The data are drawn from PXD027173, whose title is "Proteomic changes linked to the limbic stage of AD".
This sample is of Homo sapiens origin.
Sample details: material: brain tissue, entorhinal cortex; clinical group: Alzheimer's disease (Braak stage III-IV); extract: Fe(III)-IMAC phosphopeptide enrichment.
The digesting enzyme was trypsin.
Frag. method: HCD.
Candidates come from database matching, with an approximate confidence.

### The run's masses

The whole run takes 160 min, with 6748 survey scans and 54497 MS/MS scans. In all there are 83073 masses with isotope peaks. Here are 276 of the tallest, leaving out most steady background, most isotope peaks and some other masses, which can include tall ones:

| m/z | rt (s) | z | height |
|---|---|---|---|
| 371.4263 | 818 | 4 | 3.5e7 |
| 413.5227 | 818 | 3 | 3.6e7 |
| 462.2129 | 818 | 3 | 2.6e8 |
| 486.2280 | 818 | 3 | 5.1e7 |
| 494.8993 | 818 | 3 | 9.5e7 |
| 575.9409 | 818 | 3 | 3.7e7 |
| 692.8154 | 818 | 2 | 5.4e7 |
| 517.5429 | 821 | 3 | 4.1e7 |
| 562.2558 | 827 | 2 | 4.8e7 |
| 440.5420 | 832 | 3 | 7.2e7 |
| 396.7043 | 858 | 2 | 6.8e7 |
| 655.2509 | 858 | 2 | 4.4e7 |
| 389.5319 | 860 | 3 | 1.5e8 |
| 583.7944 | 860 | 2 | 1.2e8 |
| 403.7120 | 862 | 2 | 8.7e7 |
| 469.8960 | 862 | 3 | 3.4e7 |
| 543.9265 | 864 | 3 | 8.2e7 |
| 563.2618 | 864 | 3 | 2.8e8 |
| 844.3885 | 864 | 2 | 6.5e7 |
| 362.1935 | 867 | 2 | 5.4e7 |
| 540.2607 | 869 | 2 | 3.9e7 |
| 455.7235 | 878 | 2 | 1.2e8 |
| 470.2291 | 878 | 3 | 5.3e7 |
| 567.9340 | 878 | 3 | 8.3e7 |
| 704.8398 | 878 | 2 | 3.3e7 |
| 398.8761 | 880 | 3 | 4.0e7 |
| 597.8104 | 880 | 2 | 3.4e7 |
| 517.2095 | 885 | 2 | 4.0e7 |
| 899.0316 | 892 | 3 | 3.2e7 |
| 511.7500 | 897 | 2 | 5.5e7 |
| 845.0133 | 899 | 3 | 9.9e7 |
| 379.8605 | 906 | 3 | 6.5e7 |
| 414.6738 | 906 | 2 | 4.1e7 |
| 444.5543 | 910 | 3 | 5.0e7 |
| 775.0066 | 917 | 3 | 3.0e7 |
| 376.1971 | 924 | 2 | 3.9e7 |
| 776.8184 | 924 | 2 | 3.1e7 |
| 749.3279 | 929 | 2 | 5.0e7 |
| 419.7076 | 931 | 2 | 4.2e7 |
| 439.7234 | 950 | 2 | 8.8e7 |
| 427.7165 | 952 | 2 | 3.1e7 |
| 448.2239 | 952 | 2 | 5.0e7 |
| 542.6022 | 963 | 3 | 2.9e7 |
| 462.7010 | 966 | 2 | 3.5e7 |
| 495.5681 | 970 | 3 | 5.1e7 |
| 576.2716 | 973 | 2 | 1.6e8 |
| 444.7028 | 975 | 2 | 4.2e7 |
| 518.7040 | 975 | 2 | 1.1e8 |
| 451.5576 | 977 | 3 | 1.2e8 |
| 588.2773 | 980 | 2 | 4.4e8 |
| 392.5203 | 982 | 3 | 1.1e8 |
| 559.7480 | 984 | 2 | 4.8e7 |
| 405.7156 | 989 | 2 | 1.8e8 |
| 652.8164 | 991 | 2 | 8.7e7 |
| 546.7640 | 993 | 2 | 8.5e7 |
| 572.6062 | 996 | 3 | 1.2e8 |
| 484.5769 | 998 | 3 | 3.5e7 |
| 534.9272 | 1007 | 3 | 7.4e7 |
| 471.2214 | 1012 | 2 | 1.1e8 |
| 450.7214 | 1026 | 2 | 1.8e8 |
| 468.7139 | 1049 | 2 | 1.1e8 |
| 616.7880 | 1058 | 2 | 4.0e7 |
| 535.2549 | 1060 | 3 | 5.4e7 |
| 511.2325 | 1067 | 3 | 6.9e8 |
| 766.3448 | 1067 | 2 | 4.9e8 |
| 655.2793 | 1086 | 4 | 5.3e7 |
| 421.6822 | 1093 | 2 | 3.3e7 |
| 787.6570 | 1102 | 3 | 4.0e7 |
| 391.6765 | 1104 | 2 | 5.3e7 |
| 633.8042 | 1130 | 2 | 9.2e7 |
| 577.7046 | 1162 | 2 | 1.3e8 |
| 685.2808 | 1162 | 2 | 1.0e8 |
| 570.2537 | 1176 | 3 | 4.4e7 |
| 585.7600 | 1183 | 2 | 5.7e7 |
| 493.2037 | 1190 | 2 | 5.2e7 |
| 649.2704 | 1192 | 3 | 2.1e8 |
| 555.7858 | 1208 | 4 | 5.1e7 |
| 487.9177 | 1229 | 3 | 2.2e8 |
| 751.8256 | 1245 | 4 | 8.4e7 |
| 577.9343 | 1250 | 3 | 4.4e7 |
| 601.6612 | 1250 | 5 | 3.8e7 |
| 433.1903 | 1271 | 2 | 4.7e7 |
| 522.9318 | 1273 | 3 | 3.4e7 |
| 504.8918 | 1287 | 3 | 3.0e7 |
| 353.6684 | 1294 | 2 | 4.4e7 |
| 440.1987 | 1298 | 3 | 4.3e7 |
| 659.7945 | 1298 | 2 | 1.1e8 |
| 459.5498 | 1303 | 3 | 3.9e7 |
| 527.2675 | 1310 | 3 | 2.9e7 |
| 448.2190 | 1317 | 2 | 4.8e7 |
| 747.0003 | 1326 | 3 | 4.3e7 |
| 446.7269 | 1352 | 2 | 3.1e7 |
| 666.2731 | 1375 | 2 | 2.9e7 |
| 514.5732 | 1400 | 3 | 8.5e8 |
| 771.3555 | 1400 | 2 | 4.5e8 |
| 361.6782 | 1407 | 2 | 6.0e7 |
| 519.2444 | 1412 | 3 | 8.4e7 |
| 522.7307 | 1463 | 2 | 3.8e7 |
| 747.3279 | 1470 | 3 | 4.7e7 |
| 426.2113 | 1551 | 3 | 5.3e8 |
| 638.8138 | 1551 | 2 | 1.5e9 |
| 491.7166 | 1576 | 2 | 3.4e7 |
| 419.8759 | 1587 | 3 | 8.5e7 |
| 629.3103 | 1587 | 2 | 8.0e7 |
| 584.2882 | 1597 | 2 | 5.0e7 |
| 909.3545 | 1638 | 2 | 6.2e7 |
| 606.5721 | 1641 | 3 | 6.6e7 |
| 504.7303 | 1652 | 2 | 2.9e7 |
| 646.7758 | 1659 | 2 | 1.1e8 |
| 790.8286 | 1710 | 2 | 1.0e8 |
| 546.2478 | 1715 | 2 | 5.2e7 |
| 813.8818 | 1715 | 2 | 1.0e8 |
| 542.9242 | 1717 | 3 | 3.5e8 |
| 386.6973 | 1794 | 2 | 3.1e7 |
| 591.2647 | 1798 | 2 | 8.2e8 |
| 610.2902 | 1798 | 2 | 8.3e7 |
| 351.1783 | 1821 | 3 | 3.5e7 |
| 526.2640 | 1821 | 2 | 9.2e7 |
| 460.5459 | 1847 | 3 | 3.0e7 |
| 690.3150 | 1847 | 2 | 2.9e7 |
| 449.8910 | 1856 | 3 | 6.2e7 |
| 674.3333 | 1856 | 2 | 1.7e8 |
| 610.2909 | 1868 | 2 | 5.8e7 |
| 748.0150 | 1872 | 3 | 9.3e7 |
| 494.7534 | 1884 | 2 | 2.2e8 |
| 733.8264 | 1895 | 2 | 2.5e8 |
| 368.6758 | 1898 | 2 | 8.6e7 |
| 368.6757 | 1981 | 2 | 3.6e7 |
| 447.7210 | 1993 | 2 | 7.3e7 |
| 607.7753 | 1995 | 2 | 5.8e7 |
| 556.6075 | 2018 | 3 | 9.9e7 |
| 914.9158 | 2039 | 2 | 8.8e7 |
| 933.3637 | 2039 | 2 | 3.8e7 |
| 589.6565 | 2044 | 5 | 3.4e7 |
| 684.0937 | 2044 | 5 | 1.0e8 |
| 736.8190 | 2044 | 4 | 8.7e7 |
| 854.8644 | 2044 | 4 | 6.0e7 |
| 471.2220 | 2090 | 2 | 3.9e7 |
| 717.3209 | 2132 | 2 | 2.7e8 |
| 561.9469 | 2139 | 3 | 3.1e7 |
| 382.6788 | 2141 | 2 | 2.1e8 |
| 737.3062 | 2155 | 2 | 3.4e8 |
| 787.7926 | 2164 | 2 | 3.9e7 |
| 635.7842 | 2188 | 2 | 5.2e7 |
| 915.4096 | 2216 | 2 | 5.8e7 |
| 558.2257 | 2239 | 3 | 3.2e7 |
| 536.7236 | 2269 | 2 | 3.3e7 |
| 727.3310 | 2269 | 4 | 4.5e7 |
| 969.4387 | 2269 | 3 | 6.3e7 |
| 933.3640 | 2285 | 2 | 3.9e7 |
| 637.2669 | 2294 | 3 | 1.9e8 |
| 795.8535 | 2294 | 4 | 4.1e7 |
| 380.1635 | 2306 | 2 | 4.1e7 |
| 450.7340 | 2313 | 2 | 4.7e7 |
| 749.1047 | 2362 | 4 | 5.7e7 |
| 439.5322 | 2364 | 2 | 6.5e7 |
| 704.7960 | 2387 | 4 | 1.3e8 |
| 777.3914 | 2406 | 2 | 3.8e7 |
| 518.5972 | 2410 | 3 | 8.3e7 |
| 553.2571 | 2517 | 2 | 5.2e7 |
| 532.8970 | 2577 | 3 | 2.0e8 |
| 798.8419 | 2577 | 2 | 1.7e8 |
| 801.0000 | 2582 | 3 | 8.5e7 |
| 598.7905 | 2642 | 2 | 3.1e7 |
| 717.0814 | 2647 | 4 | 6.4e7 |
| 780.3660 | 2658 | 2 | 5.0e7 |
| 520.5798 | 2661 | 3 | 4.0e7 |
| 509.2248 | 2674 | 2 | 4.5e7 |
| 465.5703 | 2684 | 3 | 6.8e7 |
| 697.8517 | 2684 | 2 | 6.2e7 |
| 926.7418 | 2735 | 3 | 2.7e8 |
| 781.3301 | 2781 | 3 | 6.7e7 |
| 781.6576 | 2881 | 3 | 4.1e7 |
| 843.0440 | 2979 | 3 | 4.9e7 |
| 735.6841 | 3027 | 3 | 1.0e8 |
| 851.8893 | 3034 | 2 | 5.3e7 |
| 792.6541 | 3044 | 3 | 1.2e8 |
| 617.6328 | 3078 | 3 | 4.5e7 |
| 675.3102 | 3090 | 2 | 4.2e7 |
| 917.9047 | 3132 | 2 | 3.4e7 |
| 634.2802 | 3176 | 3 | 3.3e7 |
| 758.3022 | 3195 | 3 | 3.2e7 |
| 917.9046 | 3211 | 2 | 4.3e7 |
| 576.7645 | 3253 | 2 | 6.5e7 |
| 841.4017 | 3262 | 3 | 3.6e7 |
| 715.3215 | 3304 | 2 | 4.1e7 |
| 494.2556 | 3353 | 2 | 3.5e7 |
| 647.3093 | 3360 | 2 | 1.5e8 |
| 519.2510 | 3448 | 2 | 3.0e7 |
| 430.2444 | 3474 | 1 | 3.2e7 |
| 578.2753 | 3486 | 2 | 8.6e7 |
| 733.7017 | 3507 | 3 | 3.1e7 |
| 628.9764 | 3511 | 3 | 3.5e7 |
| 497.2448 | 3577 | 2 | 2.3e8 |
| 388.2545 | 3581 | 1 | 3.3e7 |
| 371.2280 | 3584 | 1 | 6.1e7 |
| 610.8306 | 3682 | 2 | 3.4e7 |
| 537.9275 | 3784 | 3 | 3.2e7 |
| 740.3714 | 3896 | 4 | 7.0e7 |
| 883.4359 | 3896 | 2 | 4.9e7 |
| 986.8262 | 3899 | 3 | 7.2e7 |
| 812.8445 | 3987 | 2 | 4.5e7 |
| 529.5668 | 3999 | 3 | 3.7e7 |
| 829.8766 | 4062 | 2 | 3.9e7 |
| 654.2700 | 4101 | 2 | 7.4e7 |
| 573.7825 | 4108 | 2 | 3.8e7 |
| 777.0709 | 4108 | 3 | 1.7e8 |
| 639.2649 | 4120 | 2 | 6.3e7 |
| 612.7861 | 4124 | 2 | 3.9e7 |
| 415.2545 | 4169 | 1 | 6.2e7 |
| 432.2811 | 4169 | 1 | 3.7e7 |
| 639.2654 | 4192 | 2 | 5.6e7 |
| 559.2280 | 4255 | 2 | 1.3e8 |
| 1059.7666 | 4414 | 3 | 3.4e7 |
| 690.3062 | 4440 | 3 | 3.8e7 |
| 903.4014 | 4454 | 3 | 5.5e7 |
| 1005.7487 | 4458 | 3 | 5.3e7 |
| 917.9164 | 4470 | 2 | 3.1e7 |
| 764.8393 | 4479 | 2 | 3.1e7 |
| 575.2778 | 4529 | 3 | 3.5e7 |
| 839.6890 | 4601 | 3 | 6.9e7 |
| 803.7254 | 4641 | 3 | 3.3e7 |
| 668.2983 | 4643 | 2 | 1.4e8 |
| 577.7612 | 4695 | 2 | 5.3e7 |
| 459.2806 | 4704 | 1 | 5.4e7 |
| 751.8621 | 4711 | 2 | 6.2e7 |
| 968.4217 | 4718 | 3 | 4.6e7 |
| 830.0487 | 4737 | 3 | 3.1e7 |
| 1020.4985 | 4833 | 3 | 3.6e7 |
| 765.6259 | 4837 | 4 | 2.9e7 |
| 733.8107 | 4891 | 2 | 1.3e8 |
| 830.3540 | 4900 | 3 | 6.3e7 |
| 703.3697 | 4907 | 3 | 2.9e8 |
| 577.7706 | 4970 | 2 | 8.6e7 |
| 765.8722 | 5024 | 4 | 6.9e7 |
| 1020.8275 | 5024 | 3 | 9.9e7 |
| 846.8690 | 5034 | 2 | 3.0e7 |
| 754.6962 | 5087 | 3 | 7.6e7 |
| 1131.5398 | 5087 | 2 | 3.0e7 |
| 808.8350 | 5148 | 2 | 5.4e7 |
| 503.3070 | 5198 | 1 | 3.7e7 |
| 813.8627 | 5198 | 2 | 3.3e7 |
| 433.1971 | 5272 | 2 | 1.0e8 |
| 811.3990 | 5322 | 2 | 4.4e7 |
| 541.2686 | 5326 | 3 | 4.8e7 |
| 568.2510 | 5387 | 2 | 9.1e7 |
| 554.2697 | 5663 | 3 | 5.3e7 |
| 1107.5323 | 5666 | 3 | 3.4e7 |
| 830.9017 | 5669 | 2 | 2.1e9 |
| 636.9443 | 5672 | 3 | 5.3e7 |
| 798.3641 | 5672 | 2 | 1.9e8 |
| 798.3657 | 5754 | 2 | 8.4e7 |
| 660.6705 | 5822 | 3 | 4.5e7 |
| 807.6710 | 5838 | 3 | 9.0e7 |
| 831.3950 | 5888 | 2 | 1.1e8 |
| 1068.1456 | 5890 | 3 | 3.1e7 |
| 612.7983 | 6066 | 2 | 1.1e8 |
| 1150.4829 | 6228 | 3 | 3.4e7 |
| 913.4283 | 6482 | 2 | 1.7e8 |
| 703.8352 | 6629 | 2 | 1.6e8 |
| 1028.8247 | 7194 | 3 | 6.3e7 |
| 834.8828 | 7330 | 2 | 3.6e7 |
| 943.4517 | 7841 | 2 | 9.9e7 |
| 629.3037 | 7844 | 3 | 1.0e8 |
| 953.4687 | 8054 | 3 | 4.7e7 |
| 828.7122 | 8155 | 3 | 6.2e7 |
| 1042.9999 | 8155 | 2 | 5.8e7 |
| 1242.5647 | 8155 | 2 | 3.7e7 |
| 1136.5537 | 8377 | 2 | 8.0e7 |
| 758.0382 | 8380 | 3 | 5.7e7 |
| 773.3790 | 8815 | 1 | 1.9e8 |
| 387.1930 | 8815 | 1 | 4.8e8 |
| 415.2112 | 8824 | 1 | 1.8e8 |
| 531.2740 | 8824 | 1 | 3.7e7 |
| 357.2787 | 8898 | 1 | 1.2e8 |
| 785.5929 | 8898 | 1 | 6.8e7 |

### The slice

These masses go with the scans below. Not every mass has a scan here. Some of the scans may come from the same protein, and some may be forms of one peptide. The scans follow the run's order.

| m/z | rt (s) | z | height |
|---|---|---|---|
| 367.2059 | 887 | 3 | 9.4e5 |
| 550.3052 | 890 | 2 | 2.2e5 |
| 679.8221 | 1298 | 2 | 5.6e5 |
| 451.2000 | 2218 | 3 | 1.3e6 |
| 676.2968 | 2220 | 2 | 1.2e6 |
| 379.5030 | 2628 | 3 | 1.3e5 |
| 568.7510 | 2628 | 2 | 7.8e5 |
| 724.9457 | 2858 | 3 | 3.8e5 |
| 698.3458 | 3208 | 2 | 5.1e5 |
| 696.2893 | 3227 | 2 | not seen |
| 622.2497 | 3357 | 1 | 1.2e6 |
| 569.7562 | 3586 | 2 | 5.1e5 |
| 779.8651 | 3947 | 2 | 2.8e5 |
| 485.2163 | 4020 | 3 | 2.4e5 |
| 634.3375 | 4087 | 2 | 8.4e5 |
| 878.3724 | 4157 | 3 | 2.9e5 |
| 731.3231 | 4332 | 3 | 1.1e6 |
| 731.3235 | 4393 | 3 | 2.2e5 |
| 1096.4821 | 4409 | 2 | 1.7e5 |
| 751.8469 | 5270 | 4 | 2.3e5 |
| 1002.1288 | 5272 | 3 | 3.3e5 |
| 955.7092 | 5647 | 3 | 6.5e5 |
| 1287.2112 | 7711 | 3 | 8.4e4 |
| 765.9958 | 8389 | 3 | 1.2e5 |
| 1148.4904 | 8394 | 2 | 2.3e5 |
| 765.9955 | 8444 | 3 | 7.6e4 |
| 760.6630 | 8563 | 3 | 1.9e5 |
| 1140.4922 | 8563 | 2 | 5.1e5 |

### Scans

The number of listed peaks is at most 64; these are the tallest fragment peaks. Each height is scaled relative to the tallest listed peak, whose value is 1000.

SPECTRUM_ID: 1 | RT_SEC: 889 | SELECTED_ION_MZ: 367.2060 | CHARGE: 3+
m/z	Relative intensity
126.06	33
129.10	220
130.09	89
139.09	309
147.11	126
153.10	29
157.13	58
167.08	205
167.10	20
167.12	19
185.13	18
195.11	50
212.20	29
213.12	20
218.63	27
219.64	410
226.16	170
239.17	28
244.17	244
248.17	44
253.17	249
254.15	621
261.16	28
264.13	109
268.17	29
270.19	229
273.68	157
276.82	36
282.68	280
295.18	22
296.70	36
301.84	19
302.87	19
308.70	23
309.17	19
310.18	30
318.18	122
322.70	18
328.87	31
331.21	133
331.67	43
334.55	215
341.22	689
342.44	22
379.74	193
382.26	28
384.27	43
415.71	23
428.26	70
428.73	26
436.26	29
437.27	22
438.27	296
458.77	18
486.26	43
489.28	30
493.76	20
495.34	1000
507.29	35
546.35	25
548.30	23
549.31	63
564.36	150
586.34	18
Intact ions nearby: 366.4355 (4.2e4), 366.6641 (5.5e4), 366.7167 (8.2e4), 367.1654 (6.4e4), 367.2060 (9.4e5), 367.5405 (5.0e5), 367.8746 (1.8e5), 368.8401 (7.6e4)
Best match: LRPKS[Phospho]PPPK, very strong, 99%
Peak labels:
495.34	b4
341.22	y3
254.15	y5-H3PO4^2
219.64	y4^2
438.27	y4
282.68	b5-H3PO4^2
253.17	b2-NH3
244.17	y2
270.19	b2
129.10	y1-H2O
334.55	precursor-H3PO4^3
379.74	b7-H3PO4^2
226.16	y2-H2O
564.36	b5-H3PO4
331.21	b6-H3PO4^2
147.11	y1
130.09	y1-NH3
428.26	b8-H3PO4^2
195.11	internal PP
248.17	b4^2
331.67	b5^2
507.29	y5-H3PO4
239.17	b4-H2O^2
382.26	internal RPK
428.73	b7^2
415.71	y7^2
493.76	y8^2
167.12	internal PP-CO

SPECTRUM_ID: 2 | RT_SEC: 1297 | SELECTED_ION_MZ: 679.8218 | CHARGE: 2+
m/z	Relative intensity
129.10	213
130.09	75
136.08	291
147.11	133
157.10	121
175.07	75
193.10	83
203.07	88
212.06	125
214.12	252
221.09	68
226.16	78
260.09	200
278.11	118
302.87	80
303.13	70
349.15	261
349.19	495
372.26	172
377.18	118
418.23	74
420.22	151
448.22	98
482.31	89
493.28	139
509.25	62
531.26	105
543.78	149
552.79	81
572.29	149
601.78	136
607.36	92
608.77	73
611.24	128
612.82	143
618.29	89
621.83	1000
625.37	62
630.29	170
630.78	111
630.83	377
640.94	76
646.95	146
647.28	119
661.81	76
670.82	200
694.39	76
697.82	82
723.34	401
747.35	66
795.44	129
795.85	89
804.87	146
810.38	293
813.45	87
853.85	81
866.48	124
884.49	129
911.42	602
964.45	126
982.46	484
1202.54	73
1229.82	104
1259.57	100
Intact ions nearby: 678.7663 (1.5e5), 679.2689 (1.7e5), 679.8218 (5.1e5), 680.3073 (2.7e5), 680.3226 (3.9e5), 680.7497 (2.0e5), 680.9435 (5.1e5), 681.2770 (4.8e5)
Best match: VGGYATSPSS[Phospho]PKK, strong, 90% or VGGYATSPS[Phospho]SPKK, very weak, 10%
The peaks do not settle the modification site.
Peak labels for the first candidate:
911.42	y8
349.19	a4
982.46	y9
723.34	y6
630.83	precursor-H3PO4^2
810.38	y7
136.08	immonium Y
349.15	internal GGYA
214.12	b3
129.10	a2
670.82	precursor-H2O^2
372.26	y3
630.29	y12^2
420.22	a5
601.78	y11^2
147.11	y1
884.49	y9-H3PO4
964.45	y9-H2O
157.10	b2
377.18	b4
278.11	internal GGY
531.26	b6-H2O
1259.57	y12
448.22	b5
618.29	b7-H2O
813.45	y8-H3PO4
193.10	internal GY-CO
552.79	y11-H3PO4^2
226.16	internal PK
130.09	y1-NH3
1202.54	y11
221.09	internal GY
625.37	y6-H3PO4

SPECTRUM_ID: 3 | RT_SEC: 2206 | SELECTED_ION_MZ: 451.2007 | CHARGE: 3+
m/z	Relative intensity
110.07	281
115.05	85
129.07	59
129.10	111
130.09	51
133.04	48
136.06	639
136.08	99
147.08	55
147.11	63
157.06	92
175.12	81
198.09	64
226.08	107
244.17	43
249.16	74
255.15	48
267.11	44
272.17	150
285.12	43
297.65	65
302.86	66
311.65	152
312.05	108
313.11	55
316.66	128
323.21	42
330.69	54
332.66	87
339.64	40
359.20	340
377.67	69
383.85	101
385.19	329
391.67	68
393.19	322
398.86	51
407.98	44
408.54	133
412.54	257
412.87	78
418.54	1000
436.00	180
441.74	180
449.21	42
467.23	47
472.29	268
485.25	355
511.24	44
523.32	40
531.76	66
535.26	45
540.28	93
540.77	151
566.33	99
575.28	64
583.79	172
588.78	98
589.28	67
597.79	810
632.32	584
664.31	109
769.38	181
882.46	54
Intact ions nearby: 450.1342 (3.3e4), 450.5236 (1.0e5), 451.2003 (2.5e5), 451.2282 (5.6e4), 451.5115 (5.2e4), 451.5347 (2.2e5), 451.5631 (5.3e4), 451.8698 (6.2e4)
Best match: SS[Phospho]QSLHC[Carbamidomethyl]LSPR, strong, 85% or S[Phospho]SQSLHC[Carbamidomethyl]LSPR, very weak, 10%
The peaks do not settle the modification site.
Peak labels for the first candidate:
418.54	precursor-H3PO4^3
632.32	y5
485.25	y8^2
359.20	y3
385.19	y6^2
110.07	immonium H
472.29	y4
769.38	y6
441.74	y7^2
583.79	y10-H3PO4^2
311.65	b6-H3PO4^2
540.77	y9-NH3^2
272.17	y2
316.66	y5^2
540.28	y9-H2O^2
157.06	b2-H3PO4
175.12	y1
391.67	b7-H3PO4^2
882.46	y7
133.04	immonium C(cam)
255.15	y2-NH3
285.12	b3-H3PO4

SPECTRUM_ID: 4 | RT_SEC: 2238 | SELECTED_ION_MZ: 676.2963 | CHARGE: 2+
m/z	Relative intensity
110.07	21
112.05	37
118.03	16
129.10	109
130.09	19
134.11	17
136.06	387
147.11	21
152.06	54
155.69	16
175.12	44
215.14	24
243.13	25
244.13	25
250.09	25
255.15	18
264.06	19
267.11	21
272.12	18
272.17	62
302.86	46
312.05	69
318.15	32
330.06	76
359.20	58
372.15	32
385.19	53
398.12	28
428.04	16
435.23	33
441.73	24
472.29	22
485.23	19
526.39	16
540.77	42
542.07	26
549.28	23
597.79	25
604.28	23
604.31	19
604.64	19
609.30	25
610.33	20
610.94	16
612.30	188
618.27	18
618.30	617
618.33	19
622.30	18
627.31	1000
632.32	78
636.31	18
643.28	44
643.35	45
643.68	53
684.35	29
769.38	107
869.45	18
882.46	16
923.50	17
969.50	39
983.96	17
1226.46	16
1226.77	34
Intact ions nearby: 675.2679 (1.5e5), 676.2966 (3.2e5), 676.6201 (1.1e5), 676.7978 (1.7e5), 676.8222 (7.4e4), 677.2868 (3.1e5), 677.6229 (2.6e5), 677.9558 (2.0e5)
Same neutral mass as scan 3, in a different charge state. A modification may sit on another residue here, which would move the fragments between the two sites. Recurring here: that scan's y2, y3, y4, y5, y6, y6^2, y7 and y7^2.
Best match: S[Phospho]SQSLHC[Carbamidomethyl]LSPR, strong, 85% or SS[Phospho]QSLHC[Carbamidomethyl]LSPR, very weak, 15%
The peaks do not settle the modification site.
Peak labels for the first candidate:
627.31	precursor-H3PO4^2
769.38	y6
632.32	y5
272.17	y2
359.20	y3
385.19	y6^2
175.12	y1
540.77	y9-NH3^2
969.50	y8
372.15	b4-H3PO4
441.73	y7^2
549.28	y9^2
472.29	y4
110.07	immonium H
485.23	b5-H3PO4
622.30	b6-H3PO4
255.15	y2-NH3
882.46	y7

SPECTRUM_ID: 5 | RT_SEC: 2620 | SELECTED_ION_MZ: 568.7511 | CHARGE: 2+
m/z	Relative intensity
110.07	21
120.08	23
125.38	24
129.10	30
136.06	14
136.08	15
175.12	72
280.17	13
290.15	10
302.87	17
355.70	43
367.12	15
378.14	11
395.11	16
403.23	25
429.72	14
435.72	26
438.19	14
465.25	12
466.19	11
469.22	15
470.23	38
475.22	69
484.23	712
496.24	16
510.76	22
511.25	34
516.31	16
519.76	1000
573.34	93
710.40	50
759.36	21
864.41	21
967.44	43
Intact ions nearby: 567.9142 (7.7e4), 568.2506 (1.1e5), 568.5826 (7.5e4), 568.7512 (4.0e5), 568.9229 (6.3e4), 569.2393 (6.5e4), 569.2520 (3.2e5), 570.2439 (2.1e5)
Best match: VS[Phospho]C[Carbamidomethyl]HGLLDR, very strong, 99%
Peak labels:
519.76	precursor-H3PO4^2
573.34	y5
175.12	y1
710.40	y6
355.70	y6^2
470.23	y8-H3PO4^2
435.72	y7^2
403.23	y3
110.07	immonium H
864.41	b8-H3PO4
516.31	y4
466.19	b4-H3PO4
290.15	y2

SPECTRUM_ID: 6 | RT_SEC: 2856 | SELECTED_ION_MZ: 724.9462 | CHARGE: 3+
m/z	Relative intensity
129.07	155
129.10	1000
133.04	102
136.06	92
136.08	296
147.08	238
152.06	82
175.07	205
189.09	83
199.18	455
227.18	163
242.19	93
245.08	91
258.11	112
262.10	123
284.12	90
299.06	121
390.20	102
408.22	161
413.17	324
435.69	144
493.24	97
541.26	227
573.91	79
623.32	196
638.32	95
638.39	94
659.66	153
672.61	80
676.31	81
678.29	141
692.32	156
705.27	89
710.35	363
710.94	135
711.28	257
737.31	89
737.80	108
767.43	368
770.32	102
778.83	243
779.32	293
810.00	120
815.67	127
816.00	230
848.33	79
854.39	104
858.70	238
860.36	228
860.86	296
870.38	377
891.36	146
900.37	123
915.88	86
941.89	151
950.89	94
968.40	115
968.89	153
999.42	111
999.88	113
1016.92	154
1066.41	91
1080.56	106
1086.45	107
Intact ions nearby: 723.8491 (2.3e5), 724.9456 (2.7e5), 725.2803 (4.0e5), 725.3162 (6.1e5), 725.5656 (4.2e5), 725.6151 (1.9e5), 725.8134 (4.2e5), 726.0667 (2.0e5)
Best match: SSTSSDHFS[Phospho]ASEC[Carbamidomethyl]SSQGGFK, weak, 55% or SSTSS[Phospho]DHFSASEC[Carbamidomethyl]SSQGGFK, very weak, 20% or SSTS[Phospho]SDHFSASEC[Carbamidomethyl]SSQGGFK, very weak, 15%
The peaks do not settle the modification site.
Peak labels for the first candidate:
129.10	y1-H2O
870.38	y8
710.35	y7
147.08	a2
175.07	b2
623.32	y6
408.22	y4
435.69	y8^2
900.37	y17-H3PO4^2
999.88	y18^2
258.11	b3-H2O
999.42	y9
1086.45	y10
133.04	immonium C(cam)
950.89	y18-H3PO4^2

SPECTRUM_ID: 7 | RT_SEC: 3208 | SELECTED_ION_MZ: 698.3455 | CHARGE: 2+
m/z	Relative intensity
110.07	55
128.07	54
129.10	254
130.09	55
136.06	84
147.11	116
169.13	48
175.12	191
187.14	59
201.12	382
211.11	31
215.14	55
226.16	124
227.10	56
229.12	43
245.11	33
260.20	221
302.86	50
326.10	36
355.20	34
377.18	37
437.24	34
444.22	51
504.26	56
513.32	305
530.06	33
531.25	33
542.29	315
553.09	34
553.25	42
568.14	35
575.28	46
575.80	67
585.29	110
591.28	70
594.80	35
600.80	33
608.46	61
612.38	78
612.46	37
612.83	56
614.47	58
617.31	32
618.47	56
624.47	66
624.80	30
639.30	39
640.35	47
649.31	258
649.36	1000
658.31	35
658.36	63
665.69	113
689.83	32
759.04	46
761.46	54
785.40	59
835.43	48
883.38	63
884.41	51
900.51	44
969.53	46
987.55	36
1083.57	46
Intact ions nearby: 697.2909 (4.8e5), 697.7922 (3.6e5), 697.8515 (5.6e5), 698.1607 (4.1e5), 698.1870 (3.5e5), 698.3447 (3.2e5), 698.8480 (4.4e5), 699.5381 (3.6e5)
Best match: TLNS[Phospho]C[Carbamidomethyl]KVPQIR, very strong, 99%
Peak labels:
649.36	precursor-H3PO4^2
542.29	y9-H3PO4^2
513.32	y4
175.12	y1
612.38	y5
591.28	y9^2
883.38	b7
785.40	b7-H3PO4
187.14	a2
215.14	b2
1083.57	y9-H3PO4
969.53	y8-H3PO4
900.51	y7
689.83	precursor-NH3^2

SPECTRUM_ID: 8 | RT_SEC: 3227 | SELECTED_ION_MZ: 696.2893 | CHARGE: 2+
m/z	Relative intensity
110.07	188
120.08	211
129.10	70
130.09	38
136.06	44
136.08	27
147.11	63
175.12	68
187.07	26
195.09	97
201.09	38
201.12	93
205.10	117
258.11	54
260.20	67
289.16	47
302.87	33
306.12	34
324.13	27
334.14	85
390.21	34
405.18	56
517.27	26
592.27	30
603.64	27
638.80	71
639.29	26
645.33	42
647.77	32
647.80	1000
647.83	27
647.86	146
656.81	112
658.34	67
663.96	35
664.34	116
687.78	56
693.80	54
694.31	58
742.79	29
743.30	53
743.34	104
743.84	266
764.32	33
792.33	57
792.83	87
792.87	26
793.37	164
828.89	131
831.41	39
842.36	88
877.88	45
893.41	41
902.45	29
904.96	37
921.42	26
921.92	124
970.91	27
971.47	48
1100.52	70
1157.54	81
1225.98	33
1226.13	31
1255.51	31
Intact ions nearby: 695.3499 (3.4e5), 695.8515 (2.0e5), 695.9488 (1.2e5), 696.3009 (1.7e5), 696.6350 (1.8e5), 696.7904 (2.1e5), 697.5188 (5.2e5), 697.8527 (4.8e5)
Best match: no reliable match

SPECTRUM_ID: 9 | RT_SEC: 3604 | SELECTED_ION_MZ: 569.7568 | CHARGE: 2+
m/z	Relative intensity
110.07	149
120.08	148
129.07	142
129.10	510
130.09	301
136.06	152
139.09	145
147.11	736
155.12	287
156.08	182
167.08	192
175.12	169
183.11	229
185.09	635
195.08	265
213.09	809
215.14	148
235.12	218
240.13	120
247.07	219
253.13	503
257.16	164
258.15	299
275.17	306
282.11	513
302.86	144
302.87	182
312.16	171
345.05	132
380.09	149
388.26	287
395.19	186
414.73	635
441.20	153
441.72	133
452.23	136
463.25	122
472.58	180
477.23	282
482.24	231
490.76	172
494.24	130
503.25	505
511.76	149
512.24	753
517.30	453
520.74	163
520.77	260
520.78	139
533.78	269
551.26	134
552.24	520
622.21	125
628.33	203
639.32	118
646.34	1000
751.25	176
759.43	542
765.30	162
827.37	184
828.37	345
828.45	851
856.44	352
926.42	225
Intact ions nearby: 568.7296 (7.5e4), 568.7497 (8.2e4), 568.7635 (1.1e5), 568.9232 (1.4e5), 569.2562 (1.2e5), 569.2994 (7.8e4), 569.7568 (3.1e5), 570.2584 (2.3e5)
Best match: DPS[Phospho]LEEIQK, very strong, 99%
Peak labels:
646.34	y5
828.45	y7-H3PO4
213.09	b2
512.24	y8^2
147.11	y1
185.09	a2
414.73	y7-H3PO4^2
759.43	y6
282.11	b3-H3PO4
129.10	y1-H2O
517.30	y4
275.17	y2
130.09	y1-NH3
258.15	y2-NH3
388.26	y3
195.08	b2-H2O
520.77	precursor-H3PO4^2
926.42	y7
628.33	y5-H2O
395.19	b4-H3PO4
751.25	b6
257.16	y2-H2O
380.09	b3
622.21	b5
463.25	y8-H3PO4^2

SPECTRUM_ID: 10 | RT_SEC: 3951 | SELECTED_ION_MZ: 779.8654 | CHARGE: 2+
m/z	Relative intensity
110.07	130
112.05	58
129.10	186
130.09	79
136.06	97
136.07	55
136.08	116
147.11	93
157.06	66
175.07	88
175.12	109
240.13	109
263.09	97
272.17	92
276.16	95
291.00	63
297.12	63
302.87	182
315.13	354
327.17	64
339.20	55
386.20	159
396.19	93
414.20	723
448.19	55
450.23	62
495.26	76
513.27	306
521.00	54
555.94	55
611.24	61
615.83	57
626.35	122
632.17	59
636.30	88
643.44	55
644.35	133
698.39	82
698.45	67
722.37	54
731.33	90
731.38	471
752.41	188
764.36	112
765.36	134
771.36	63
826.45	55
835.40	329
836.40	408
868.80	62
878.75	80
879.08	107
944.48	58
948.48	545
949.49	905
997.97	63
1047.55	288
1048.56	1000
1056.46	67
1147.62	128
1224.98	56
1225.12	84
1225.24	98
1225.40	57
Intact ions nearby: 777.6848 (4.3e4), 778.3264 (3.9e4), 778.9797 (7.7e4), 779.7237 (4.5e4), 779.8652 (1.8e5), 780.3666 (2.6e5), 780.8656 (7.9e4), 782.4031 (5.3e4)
Best match: SSGT[Phospho]VVLAQC[Carbamidomethyl]TVEK, moderate, 75% or S[Phospho]SGTVVLAQC[Carbamidomethyl]TVEK, very weak, 20%
The peaks do not settle the modification site.
Peak labels for the first candidate:
414.20	b5-H3PO4
948.48	y8
315.13	b4-H3PO4
835.40	y7
513.27	b6-H3PO4
1047.55	y9
129.10	y1-H2O
626.35	b7-H3PO4
764.36	y6
276.16	y2
147.11	y1
175.07	b2
636.30	y5
130.09	y1-NH3
157.06	b2-H2O
611.24	b6

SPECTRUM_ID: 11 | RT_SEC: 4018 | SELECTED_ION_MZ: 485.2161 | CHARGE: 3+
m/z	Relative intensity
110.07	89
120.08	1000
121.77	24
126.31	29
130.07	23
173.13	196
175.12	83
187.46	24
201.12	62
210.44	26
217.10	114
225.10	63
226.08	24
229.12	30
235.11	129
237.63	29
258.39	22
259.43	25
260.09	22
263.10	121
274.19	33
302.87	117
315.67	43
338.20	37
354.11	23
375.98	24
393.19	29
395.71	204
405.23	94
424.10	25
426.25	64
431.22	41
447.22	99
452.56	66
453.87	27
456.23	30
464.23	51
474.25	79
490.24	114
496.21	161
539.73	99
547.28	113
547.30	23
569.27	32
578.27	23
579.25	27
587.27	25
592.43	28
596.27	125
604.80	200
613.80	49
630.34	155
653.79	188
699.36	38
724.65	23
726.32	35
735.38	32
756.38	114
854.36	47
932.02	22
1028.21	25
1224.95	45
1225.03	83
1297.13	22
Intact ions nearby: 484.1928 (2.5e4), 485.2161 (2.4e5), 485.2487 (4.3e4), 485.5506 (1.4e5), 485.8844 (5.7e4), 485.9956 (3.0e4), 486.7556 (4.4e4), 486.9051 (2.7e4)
Best match: FDLSHGS[Phospho]PQMVR, very strong, 99%
Peak labels:
120.08	immonium F
604.80	y11-H3PO4^2
173.13	internal LS-CO
653.79	y11^2
496.21	y8^2
630.34	y5
235.11	a2
596.27	y10^2
263.10	b2
756.38	y7-H3PO4
547.28	y10-H3PO4^2
447.22	y8-H3PO4^2
539.73	y9^2
405.23	y3
110.07	immonium H
175.12	y1
452.56	precursor-H3PO4^3
225.10	internal SH
201.12	internal LS
854.36	y7
315.67	y5^2
699.36	y6-H3PO4
726.32	b7-H3PO4
274.19	y2
229.12	internal DL
456.23	internal PQMV
587.27	y10-H2O^2

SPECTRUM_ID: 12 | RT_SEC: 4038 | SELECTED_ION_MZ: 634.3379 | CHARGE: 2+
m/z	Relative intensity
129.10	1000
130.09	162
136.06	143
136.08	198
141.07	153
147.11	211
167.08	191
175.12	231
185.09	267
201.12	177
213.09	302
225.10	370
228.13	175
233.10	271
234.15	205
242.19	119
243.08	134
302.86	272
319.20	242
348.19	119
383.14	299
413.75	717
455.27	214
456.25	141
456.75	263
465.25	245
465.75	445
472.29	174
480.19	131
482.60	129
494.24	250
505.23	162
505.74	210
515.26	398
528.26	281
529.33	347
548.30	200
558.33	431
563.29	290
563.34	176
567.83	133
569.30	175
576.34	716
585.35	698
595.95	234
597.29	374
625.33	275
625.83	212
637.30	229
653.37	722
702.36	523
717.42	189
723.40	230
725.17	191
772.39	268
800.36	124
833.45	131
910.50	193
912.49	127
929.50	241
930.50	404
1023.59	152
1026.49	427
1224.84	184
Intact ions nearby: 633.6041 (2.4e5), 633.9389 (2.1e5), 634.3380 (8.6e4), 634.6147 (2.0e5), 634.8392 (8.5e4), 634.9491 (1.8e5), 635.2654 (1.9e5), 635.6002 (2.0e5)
Best match: KLS[Phospho]LTSPLNSK, weak, 45% or KLSLTS[Phospho]PLNSK, very weak, 35% or KLSLT[Phospho]SPLNSK, very weak, 15%
The peaks do not settle the modification site.
Peak labels for the first candidate:
129.10	y1-H2O
585.35	precursor-H3PO4^2
558.33	y5
1026.49	y9
625.33	precursor-H2O^2
625.83	precursor-NH3^2
147.11	y1
234.15	y2
130.09	y1-NH3
1023.59	b10-H3PO4
348.19	y3
242.19	b2

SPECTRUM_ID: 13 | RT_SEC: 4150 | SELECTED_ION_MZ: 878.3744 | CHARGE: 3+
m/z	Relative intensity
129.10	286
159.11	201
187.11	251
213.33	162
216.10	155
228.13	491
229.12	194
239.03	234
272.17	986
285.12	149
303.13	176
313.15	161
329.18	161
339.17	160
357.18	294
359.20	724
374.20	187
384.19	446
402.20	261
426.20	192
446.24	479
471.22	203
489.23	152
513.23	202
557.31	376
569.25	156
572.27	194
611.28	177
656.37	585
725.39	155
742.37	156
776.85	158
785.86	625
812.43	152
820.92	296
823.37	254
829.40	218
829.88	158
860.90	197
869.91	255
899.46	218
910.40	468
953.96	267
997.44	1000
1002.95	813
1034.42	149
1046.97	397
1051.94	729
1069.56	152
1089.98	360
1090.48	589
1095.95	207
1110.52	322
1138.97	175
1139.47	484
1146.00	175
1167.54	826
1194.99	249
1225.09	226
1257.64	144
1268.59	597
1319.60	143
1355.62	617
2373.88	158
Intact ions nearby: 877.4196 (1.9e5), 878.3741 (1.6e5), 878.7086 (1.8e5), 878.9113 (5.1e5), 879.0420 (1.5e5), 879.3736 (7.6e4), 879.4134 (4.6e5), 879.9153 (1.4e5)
Best match: AGVESSPAADTTELS[Phospho]PC[Carbamidomethyl]RS[Phospho]PSTPR, moderate, 80%
Peak labels:
272.17	y2
1002.95	y18-H3PO4^2
1051.94	y18^2
1090.48	y20-H3PO4^2 13C
228.13	b3
557.31	y5
1089.98	y20-H3PO4^2
357.18	b4
513.23	b6-H2O
426.20	b5-H2O
1138.97	y20^2
329.18	a4
339.17	b4-H2O
569.25	y9^2
1319.60	y11-H3PO4

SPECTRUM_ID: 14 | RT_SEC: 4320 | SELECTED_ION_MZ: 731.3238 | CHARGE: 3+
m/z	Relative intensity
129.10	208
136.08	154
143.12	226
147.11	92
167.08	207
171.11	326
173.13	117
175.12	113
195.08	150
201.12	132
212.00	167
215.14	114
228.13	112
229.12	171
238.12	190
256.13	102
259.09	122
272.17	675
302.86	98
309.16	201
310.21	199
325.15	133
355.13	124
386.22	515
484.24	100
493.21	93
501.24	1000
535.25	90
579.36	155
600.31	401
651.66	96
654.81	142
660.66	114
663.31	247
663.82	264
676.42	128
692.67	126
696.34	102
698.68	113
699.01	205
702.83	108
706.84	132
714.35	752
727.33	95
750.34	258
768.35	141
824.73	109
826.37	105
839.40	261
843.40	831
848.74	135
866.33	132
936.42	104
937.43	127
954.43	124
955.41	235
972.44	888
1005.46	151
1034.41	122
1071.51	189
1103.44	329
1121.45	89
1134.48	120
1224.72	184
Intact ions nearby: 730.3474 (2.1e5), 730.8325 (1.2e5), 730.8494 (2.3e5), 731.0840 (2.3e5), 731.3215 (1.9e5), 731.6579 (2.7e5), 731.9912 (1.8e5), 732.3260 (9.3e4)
Best match: GLSS[Phospho]PEQSPGTVEENVDNPR, moderate, 65% or GLSSPEQS[Phospho]PGTVEENVDNPR, very weak, 20% or GLS[Phospho]SPEQSPGTVEENVDNPR, very weak, 15%
The peaks do not settle the modification site.
Peak labels for the first candidate:
501.24	y4
972.44	y8
843.40	y7
714.35	y6
272.17	y2
386.22	y3
600.31	y5
1103.44	b11-H2O
171.11	b2
663.82	y12^2
955.41	y8-NH3
143.12	a2
238.12	internal PGT-H2O
1071.51	y9
229.12	internal VE
654.81	y12-H2O^2
768.35	b8-H3PO4
866.33	b8
201.12	internal LS
954.43	y8-H2O
259.09	internal EE
173.13	internal LS-CO
175.12	y1
826.37	y7-NH3
256.13	internal PGT
696.34	y6-H2O
484.24	internal PGTVE
1121.45	b11

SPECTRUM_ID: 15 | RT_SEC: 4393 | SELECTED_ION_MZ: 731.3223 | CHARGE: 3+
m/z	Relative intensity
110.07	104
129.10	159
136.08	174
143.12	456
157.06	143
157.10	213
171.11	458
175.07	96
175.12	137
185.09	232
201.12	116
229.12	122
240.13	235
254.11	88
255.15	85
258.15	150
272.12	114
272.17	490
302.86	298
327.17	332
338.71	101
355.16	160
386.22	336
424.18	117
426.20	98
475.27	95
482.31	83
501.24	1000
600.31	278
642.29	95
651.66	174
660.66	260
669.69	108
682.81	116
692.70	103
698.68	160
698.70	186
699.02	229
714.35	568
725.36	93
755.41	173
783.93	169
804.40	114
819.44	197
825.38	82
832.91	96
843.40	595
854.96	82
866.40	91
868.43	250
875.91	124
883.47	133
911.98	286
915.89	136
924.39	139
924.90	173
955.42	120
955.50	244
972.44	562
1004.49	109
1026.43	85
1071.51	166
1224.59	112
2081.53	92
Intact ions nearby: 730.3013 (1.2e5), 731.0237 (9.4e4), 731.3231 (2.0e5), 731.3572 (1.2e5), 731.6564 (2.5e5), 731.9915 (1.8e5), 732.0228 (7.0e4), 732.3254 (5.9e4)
Best match: GLSSPEQS[Phospho]PGTVEENVDNPR, strong, 95%
Peak labels:
501.24	y4
843.40	y7
714.35	y6
972.44	y8
272.17	y2
171.11	b2
143.12	a2
386.22	y3
327.17	b4-H2O
600.31	y5
240.13	b3-H2O
185.09	internal SP
157.10	internal SP-CO
924.90	y16^2 13C
1071.51	y9
355.16	internal PEQ
258.15	b3
157.06	internal SS-H2O
924.39	y16^2
175.12	y1
915.89	y16-NH3^2
229.12	internal VE
955.42	y8-NH3
201.12	internal LS
272.12	internal SSP
426.20	internal VDNP
175.07	internal SS
254.11	internal SSP-H2O
255.15	y2-NH3
825.38	y7-H2O

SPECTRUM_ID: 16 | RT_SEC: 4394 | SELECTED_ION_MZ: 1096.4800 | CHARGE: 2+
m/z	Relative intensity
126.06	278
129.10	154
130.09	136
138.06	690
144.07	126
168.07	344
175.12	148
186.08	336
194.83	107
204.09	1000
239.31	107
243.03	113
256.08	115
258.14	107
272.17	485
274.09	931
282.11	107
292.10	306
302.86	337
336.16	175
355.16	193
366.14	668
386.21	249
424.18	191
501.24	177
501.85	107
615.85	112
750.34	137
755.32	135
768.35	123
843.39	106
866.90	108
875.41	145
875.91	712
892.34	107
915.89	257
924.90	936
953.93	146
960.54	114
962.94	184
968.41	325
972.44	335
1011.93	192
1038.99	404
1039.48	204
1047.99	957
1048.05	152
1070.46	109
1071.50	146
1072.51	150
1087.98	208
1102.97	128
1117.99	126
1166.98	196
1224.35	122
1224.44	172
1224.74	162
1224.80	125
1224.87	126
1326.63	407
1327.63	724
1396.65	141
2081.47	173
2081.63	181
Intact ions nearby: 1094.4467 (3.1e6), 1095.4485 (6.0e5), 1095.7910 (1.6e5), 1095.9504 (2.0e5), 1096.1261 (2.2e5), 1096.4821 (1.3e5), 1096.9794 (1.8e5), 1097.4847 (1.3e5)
The same neutral mass as scan 15, at another charge and at about the same time. The peaks in common include scan 15's b3, y1, y2, y3, y4, y7, y8 and y9.
Best match: GLSSPEQS[Phospho]PGTVEENVDNPR, strong, 90% or GLSS[Phospho]PEQSPGTVEENVDNPR, very weak, 5%
The peaks do not settle the modification site.
Peak labels for the first candidate:
272.17	y2
1326.63	y12
972.44	y8
386.21	y3
1087.98	precursor-NH3^2
501.24	y4
1072.51	y9 13C
175.12	y1
1071.50	y9
875.41	y16-H3PO4^2
768.35	b8-H3PO4
258.14	b3
843.39	y7

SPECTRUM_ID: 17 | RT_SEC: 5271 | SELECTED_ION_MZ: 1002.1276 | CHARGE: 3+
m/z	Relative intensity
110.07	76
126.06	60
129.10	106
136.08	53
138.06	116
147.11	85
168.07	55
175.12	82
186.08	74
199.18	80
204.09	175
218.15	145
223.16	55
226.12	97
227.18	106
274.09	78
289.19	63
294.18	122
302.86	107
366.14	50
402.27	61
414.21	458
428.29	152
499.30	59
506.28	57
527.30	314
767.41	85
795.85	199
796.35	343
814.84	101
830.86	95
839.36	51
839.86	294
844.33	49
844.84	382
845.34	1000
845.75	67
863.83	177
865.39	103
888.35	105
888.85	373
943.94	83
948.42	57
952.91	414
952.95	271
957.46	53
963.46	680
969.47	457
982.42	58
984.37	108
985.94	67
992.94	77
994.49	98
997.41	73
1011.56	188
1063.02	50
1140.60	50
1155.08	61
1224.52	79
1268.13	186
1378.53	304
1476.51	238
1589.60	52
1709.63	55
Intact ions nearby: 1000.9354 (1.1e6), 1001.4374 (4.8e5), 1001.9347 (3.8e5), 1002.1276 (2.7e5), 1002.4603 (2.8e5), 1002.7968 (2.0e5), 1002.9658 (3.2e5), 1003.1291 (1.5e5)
Best match: TGGSS[Phospho]PEALHRPYGC[Carbamidomethyl]DVEPQALNEAIR, weak, 50% or T[Phospho]GGSSPEALHRPYGC[Carbamidomethyl]DVEPQALNEAIR, very weak, 30% or TGGS[Phospho]SPEALHRPYGC[Carbamidomethyl]DVEPQALNEAIR, very weak, 10%
The peaks do not settle the modification site.
Peak labels for the first candidate:
969.47	precursor-H3PO4^3
1011.56	y9
1268.13	y22^2
994.49	y17^2
175.12	y1
110.07	immonium H
997.41	b18^2
1155.08	y20^2
948.42	b18-H3PO4^2
506.28	y9^2
136.08	immonium Y
1063.02	y18^2
1140.60	y10

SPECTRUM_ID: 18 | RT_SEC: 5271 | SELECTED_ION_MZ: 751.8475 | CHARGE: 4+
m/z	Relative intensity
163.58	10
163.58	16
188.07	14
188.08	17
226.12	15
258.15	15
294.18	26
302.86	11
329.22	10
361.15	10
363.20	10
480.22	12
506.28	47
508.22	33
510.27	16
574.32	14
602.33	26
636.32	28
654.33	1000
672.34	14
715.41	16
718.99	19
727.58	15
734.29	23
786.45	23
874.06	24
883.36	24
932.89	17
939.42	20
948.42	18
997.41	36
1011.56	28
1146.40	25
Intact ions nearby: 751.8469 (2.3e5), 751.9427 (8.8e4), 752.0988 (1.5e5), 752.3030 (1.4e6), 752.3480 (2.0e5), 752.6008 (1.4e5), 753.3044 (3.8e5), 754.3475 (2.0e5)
Best match: TGGSS[Phospho]PEALHRPYGC[Carbamidomethyl]DVEPQALNEAIR, weak, 40% or TGGS[Phospho]SPEALHRPYGC[Carbamidomethyl]DVEPQALNEAIR, very weak, 10%
The peaks do not settle the modification site.
Peak labels for the first candidate:
506.28	y9^2
997.41	b18^2
1011.56	y9
602.33	y5
883.36	b16^2
786.45	y7
948.42	b18-H3PO4^2
932.89	b17^2
715.41	y6

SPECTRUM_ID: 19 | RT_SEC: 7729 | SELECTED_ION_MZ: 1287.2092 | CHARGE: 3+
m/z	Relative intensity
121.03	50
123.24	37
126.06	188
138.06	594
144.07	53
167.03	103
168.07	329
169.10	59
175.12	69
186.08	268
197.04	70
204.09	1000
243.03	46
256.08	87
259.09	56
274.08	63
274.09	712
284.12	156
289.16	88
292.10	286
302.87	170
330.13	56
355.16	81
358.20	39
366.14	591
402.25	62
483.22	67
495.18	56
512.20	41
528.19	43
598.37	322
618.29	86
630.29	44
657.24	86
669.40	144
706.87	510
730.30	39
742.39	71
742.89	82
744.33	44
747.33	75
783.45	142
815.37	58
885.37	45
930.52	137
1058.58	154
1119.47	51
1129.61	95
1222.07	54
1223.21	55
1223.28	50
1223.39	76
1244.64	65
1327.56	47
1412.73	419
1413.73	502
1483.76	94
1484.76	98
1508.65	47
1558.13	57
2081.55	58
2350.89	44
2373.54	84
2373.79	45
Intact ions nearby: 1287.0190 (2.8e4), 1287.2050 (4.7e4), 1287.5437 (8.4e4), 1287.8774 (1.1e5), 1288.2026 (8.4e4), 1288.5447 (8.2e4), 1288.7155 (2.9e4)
Best match: GVNFAEEPM[Oxidation]QSDS[Phospho]EDGEEEEAAPADAGAFNAPVINR, weak, 60% or GVNFAEEPM[Oxidation]QS[Phospho]DSEDGEEEEAAPADAGAFNAPVINR, very weak, 30%
The peaks do not settle the modification site.
Peak labels for the first candidate:
706.87	y14^2
1413.73	y14 13C
1412.73	y14
598.37	y5
284.12	internal PAD
1058.58	y10
669.40	y6
783.45	y7
930.52	y8
1484.76	y15 13C
1129.61	y11
1483.76	y15
289.16	y2
618.29	b6
742.89	y15^2 13C
355.16	internal APAD
747.33	b7
742.39	y15^2
175.12	y1
483.22	internal PADAGA
1244.64	y12
402.25	y3
330.13	internal AEE
1119.47	b10
1327.56	y25^2
730.30	b7-NH3

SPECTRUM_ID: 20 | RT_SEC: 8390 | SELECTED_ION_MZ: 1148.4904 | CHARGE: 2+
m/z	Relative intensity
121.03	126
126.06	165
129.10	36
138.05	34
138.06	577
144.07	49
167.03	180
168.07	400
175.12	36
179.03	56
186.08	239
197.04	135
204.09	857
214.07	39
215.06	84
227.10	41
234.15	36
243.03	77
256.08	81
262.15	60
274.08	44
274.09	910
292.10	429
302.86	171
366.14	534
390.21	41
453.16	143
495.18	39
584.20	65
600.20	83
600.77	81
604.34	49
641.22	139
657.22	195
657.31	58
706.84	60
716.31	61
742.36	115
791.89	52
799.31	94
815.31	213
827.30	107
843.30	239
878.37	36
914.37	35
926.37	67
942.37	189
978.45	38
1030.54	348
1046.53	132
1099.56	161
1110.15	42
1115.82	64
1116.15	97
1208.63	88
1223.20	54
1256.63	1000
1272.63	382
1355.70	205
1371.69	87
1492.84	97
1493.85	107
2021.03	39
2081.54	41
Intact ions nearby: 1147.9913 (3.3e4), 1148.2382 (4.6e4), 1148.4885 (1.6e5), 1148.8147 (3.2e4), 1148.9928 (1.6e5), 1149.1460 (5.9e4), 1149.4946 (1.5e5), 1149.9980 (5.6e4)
Best match: [Acetyl]-S[Phospho]DPEM[Oxidation]GWVPEPPTMTLGASR, strong, 85% or [Acetyl]-S[Phospho]DPEMGWVPEPPTM[Oxidation]TLGASR, very weak, 15%
The peaks do not settle the modification site.
Peak labels for the first candidate:
1256.63	y12
1030.54	y10
843.30	b7-H3PO4
1355.70	y13
657.22	b6-H3PO4
942.37	b8-H3PO4
453.16	b4-H3PO4
600.20	b5-H3PO4
716.31	internal PEM[Oxidation]GWV
262.15	y2
604.34	y6
390.21	y4
175.12	y1

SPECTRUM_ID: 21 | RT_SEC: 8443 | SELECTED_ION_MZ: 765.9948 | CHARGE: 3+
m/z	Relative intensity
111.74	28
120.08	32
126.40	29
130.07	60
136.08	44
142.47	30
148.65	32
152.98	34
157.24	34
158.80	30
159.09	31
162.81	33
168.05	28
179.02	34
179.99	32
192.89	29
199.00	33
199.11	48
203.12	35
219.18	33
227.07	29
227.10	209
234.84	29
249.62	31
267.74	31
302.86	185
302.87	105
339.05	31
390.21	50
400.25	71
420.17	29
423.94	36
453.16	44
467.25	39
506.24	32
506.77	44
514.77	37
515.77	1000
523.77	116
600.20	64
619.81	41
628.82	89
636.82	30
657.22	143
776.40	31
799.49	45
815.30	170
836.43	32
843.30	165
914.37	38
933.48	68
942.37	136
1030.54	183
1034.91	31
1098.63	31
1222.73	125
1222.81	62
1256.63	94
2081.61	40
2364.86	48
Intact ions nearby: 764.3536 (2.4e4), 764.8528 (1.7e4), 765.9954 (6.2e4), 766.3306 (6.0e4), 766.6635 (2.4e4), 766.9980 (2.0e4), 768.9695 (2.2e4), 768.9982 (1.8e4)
Same neutral mass as scan 20, at another charge. Recurring here: scan 20's y4, y10 and y12.
Best match: [Acetyl]-S[Phospho]DPEM[Oxidation]GWVPEPPTMTLGASR, very strong, 99%
Peak labels:
515.77	y10^2
227.10	internal PE
1030.54	y10
843.30	b7-H3PO4
657.22	b6-H3PO4
942.37	b8-H3PO4
1256.63	y12
628.82	y12^2
933.48	y9
600.20	b5-H3PO4
390.21	y4
199.11	internal PT
453.16	b4-H3PO4
506.77	y10-H2O^2
619.81	y12-H2O^2
467.25	y9^2
836.43	y8
159.09	immonium W
227.07	b2-H3PO4

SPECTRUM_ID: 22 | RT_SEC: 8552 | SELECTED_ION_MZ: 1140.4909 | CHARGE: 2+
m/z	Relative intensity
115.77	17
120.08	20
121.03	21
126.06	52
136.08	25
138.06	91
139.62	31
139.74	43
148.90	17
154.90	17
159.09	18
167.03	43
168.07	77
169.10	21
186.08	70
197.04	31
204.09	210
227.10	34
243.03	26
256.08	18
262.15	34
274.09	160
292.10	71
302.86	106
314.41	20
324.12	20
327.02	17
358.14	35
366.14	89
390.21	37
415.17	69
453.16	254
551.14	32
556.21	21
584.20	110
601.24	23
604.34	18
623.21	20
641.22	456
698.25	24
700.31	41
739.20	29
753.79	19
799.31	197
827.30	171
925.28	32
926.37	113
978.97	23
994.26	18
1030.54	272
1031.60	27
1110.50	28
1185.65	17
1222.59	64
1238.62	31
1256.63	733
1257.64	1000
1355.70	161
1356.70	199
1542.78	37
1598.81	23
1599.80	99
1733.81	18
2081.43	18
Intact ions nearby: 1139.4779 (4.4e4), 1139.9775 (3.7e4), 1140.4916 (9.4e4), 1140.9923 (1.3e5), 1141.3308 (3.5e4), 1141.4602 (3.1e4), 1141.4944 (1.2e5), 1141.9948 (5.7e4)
Against scan 21, the neutral mass is about 16.00 Da lighter. Shared peaks include scan 21's y4, y10 and y12.
Best match: [Acetyl]-S[Phospho]DPEMGWVPEPPTMTLGASR, very strong, 99%
Peak labels:
1257.64	y12 13C
1256.63	y12
641.22	b6-H3PO4
1030.54	y10
453.16	b4-H3PO4
1356.70	y13 13C
827.30	b7-H3PO4
1355.70	y13
926.37	b8-H3PO4
584.20	b5-H3PO4
415.17	internal PEMG
700.31	internal PEMGWV
390.21	y4
358.14	internal PEM
227.10	internal PE
262.15	y2
551.14	b4
925.28	b7
1238.62	y12-H2O
739.20	b6
601.24	internal PEMGW
1598.81	y15
324.12	b3-H3PO4
604.34	y6
159.09	immonium W

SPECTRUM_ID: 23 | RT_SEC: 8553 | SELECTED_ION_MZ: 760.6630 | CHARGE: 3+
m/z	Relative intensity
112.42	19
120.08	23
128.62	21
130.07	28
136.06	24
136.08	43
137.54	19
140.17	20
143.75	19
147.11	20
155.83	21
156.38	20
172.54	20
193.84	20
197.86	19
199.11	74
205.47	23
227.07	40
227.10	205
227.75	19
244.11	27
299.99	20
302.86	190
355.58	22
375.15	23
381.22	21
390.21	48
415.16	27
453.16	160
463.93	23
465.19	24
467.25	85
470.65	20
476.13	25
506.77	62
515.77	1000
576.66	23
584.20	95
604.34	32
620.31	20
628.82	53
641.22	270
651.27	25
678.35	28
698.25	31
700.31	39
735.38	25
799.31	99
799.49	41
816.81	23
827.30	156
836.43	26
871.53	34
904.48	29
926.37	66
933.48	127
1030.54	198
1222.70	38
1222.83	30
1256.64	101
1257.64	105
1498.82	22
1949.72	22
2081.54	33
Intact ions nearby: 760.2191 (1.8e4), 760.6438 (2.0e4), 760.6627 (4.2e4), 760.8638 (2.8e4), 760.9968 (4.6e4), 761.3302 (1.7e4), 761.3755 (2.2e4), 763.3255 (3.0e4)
Same neutral mass as scan 22, in a different charge state and at about the same time. Shared peaks include that scan's y4, y6, y10 and y12.
Best match: [Acetyl]-S[Phospho]DPEMGWVPEPPTMTLGASR, very strong, 99%
Peak labels:
515.77	y10^2
641.22	b6-H3PO4
227.10	internal PE
1030.54	y10
453.16	b4-H3PO4
827.30	b7-H3PO4
933.48	y9
1257.64	y12 13C
1256.64	y12
584.20	b5-H3PO4
467.25	y9^2
199.11	internal PT
926.37	b8-H3PO4
506.77	y10-H2O^2
628.82	y12^2
390.21	y4
227.07	b2-H3PO4
700.31	internal PEMGWV
604.34	y6
678.35	y13^2
415.16	internal PEMG
244.11	internal GW
836.43	y8
735.38	y7
375.15	internal MGW

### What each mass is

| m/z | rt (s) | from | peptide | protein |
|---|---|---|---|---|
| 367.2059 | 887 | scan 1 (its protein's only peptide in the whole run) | LRPKS[Phospho]PPPK | METTL14 (rests on one peptide) |
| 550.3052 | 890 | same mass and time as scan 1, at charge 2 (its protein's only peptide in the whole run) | LRPKS[Phospho]PPPK | METTL14 (rests on one peptide) |
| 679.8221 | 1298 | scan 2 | VGGYATSPSS[Phospho]PKK (site uncertain) | EML2 (or a close relative) |
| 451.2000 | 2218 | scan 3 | SS[Phospho]QSLHC[Carbamidomethyl]LSPR (site uncertain) | CPNE6 |
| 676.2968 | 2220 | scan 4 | S[Phospho]SQSLHC[Carbamidomethyl]LSPR (site uncertain) | CPNE6 |
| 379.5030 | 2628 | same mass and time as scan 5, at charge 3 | VS[Phospho]C[Carbamidomethyl]HGLLDR | CPNE6 |
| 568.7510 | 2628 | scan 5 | VS[Phospho]C[Carbamidomethyl]HGLLDR | CPNE6 |
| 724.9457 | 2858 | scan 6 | SSTSSDHFS[Phospho]ASEC[Carbamidomethyl]SSQGGFK (site uncertain) | PCDH9 |
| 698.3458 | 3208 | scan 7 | TLNS[Phospho]C[Carbamidomethyl]KVPQIR | RASGRF2 |
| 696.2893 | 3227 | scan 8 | not assigned | - |
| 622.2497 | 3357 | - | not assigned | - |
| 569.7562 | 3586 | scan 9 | DPS[Phospho]LEEIQK | STMN4 (or a close relative) |
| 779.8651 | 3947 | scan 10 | SSGT[Phospho]VVLAQC[Carbamidomethyl]TVEK (site uncertain) | CPNE6 |
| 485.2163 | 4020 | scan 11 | FDLSHGS[Phospho]PQMVR | KSR1 |
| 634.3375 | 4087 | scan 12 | KLS[Phospho]LTSPLNSK (site uncertain) | RASGRF2 |
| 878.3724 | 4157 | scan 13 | AGVESSPAADTTELS[Phospho]PC[Carbamidomethyl]RS[Phospho]PSTPR (uncertain) | RASGRF2, if the peptide is right |
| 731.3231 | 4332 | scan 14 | GLSS[Phospho]PEQSPGTVEENVDNPR (site uncertain) | RASGRF2 |
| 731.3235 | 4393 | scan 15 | GLSSPEQS[Phospho]PGTVEENVDNPR | RASGRF2 |
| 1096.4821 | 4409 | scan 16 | GLSSPEQS[Phospho]PGTVEENVDNPR (site uncertain) | RASGRF2 |
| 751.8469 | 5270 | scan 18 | TGGSS[Phospho]PEALHRPYGC[Carbamidomethyl]DVEPQALNEAIR (only a guess) | ABL2, if the peptide is right |
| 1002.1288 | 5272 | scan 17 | TGGSS[Phospho]PEALHRPYGC[Carbamidomethyl]DVEPQALNEAIR (site uncertain) | ABL2 |
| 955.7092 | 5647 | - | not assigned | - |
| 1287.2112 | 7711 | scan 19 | GVNFAEEPM[Oxidation]QSDS[Phospho]EDGEEEEAAPADAGAFNAPVINR (site uncertain) | PRKAR2B |
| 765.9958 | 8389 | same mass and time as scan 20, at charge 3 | [Acetyl]-S[Phospho]DPEM[Oxidation]GWVPEPPTMTLGASR (site uncertain) | CPNE6 |
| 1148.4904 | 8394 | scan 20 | [Acetyl]-S[Phospho]DPEM[Oxidation]GWVPEPPTMTLGASR (site uncertain) | CPNE6 |
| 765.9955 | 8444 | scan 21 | [Acetyl]-S[Phospho]DPEM[Oxidation]GWVPEPPTMTLGASR | CPNE6 |
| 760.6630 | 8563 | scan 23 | [Acetyl]-S[Phospho]DPEMGWVPEPPTMTLGASR | CPNE6 |
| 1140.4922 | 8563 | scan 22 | [Acetyl]-S[Phospho]DPEMGWVPEPPTMTLGASR | CPNE6 |

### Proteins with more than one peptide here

- Scans 3, 4, 5, 10, 20, 21, 22 and 23: 4 peptides of Copine-6 (CPNE6, O95741). These scans cover residues 2-21, 26-34, 278-291 and 322-332 of its 557 residues.
- Scans 7, 12, 14, 15 and 16: 3 peptides of Ras-specific guanine nucleotide-releasing factor 2 (RASGRF2, O14827). These scans cover residues 630-640, 744-754 and 791-810 of its 1237 residues. Scan 13 may belong here too.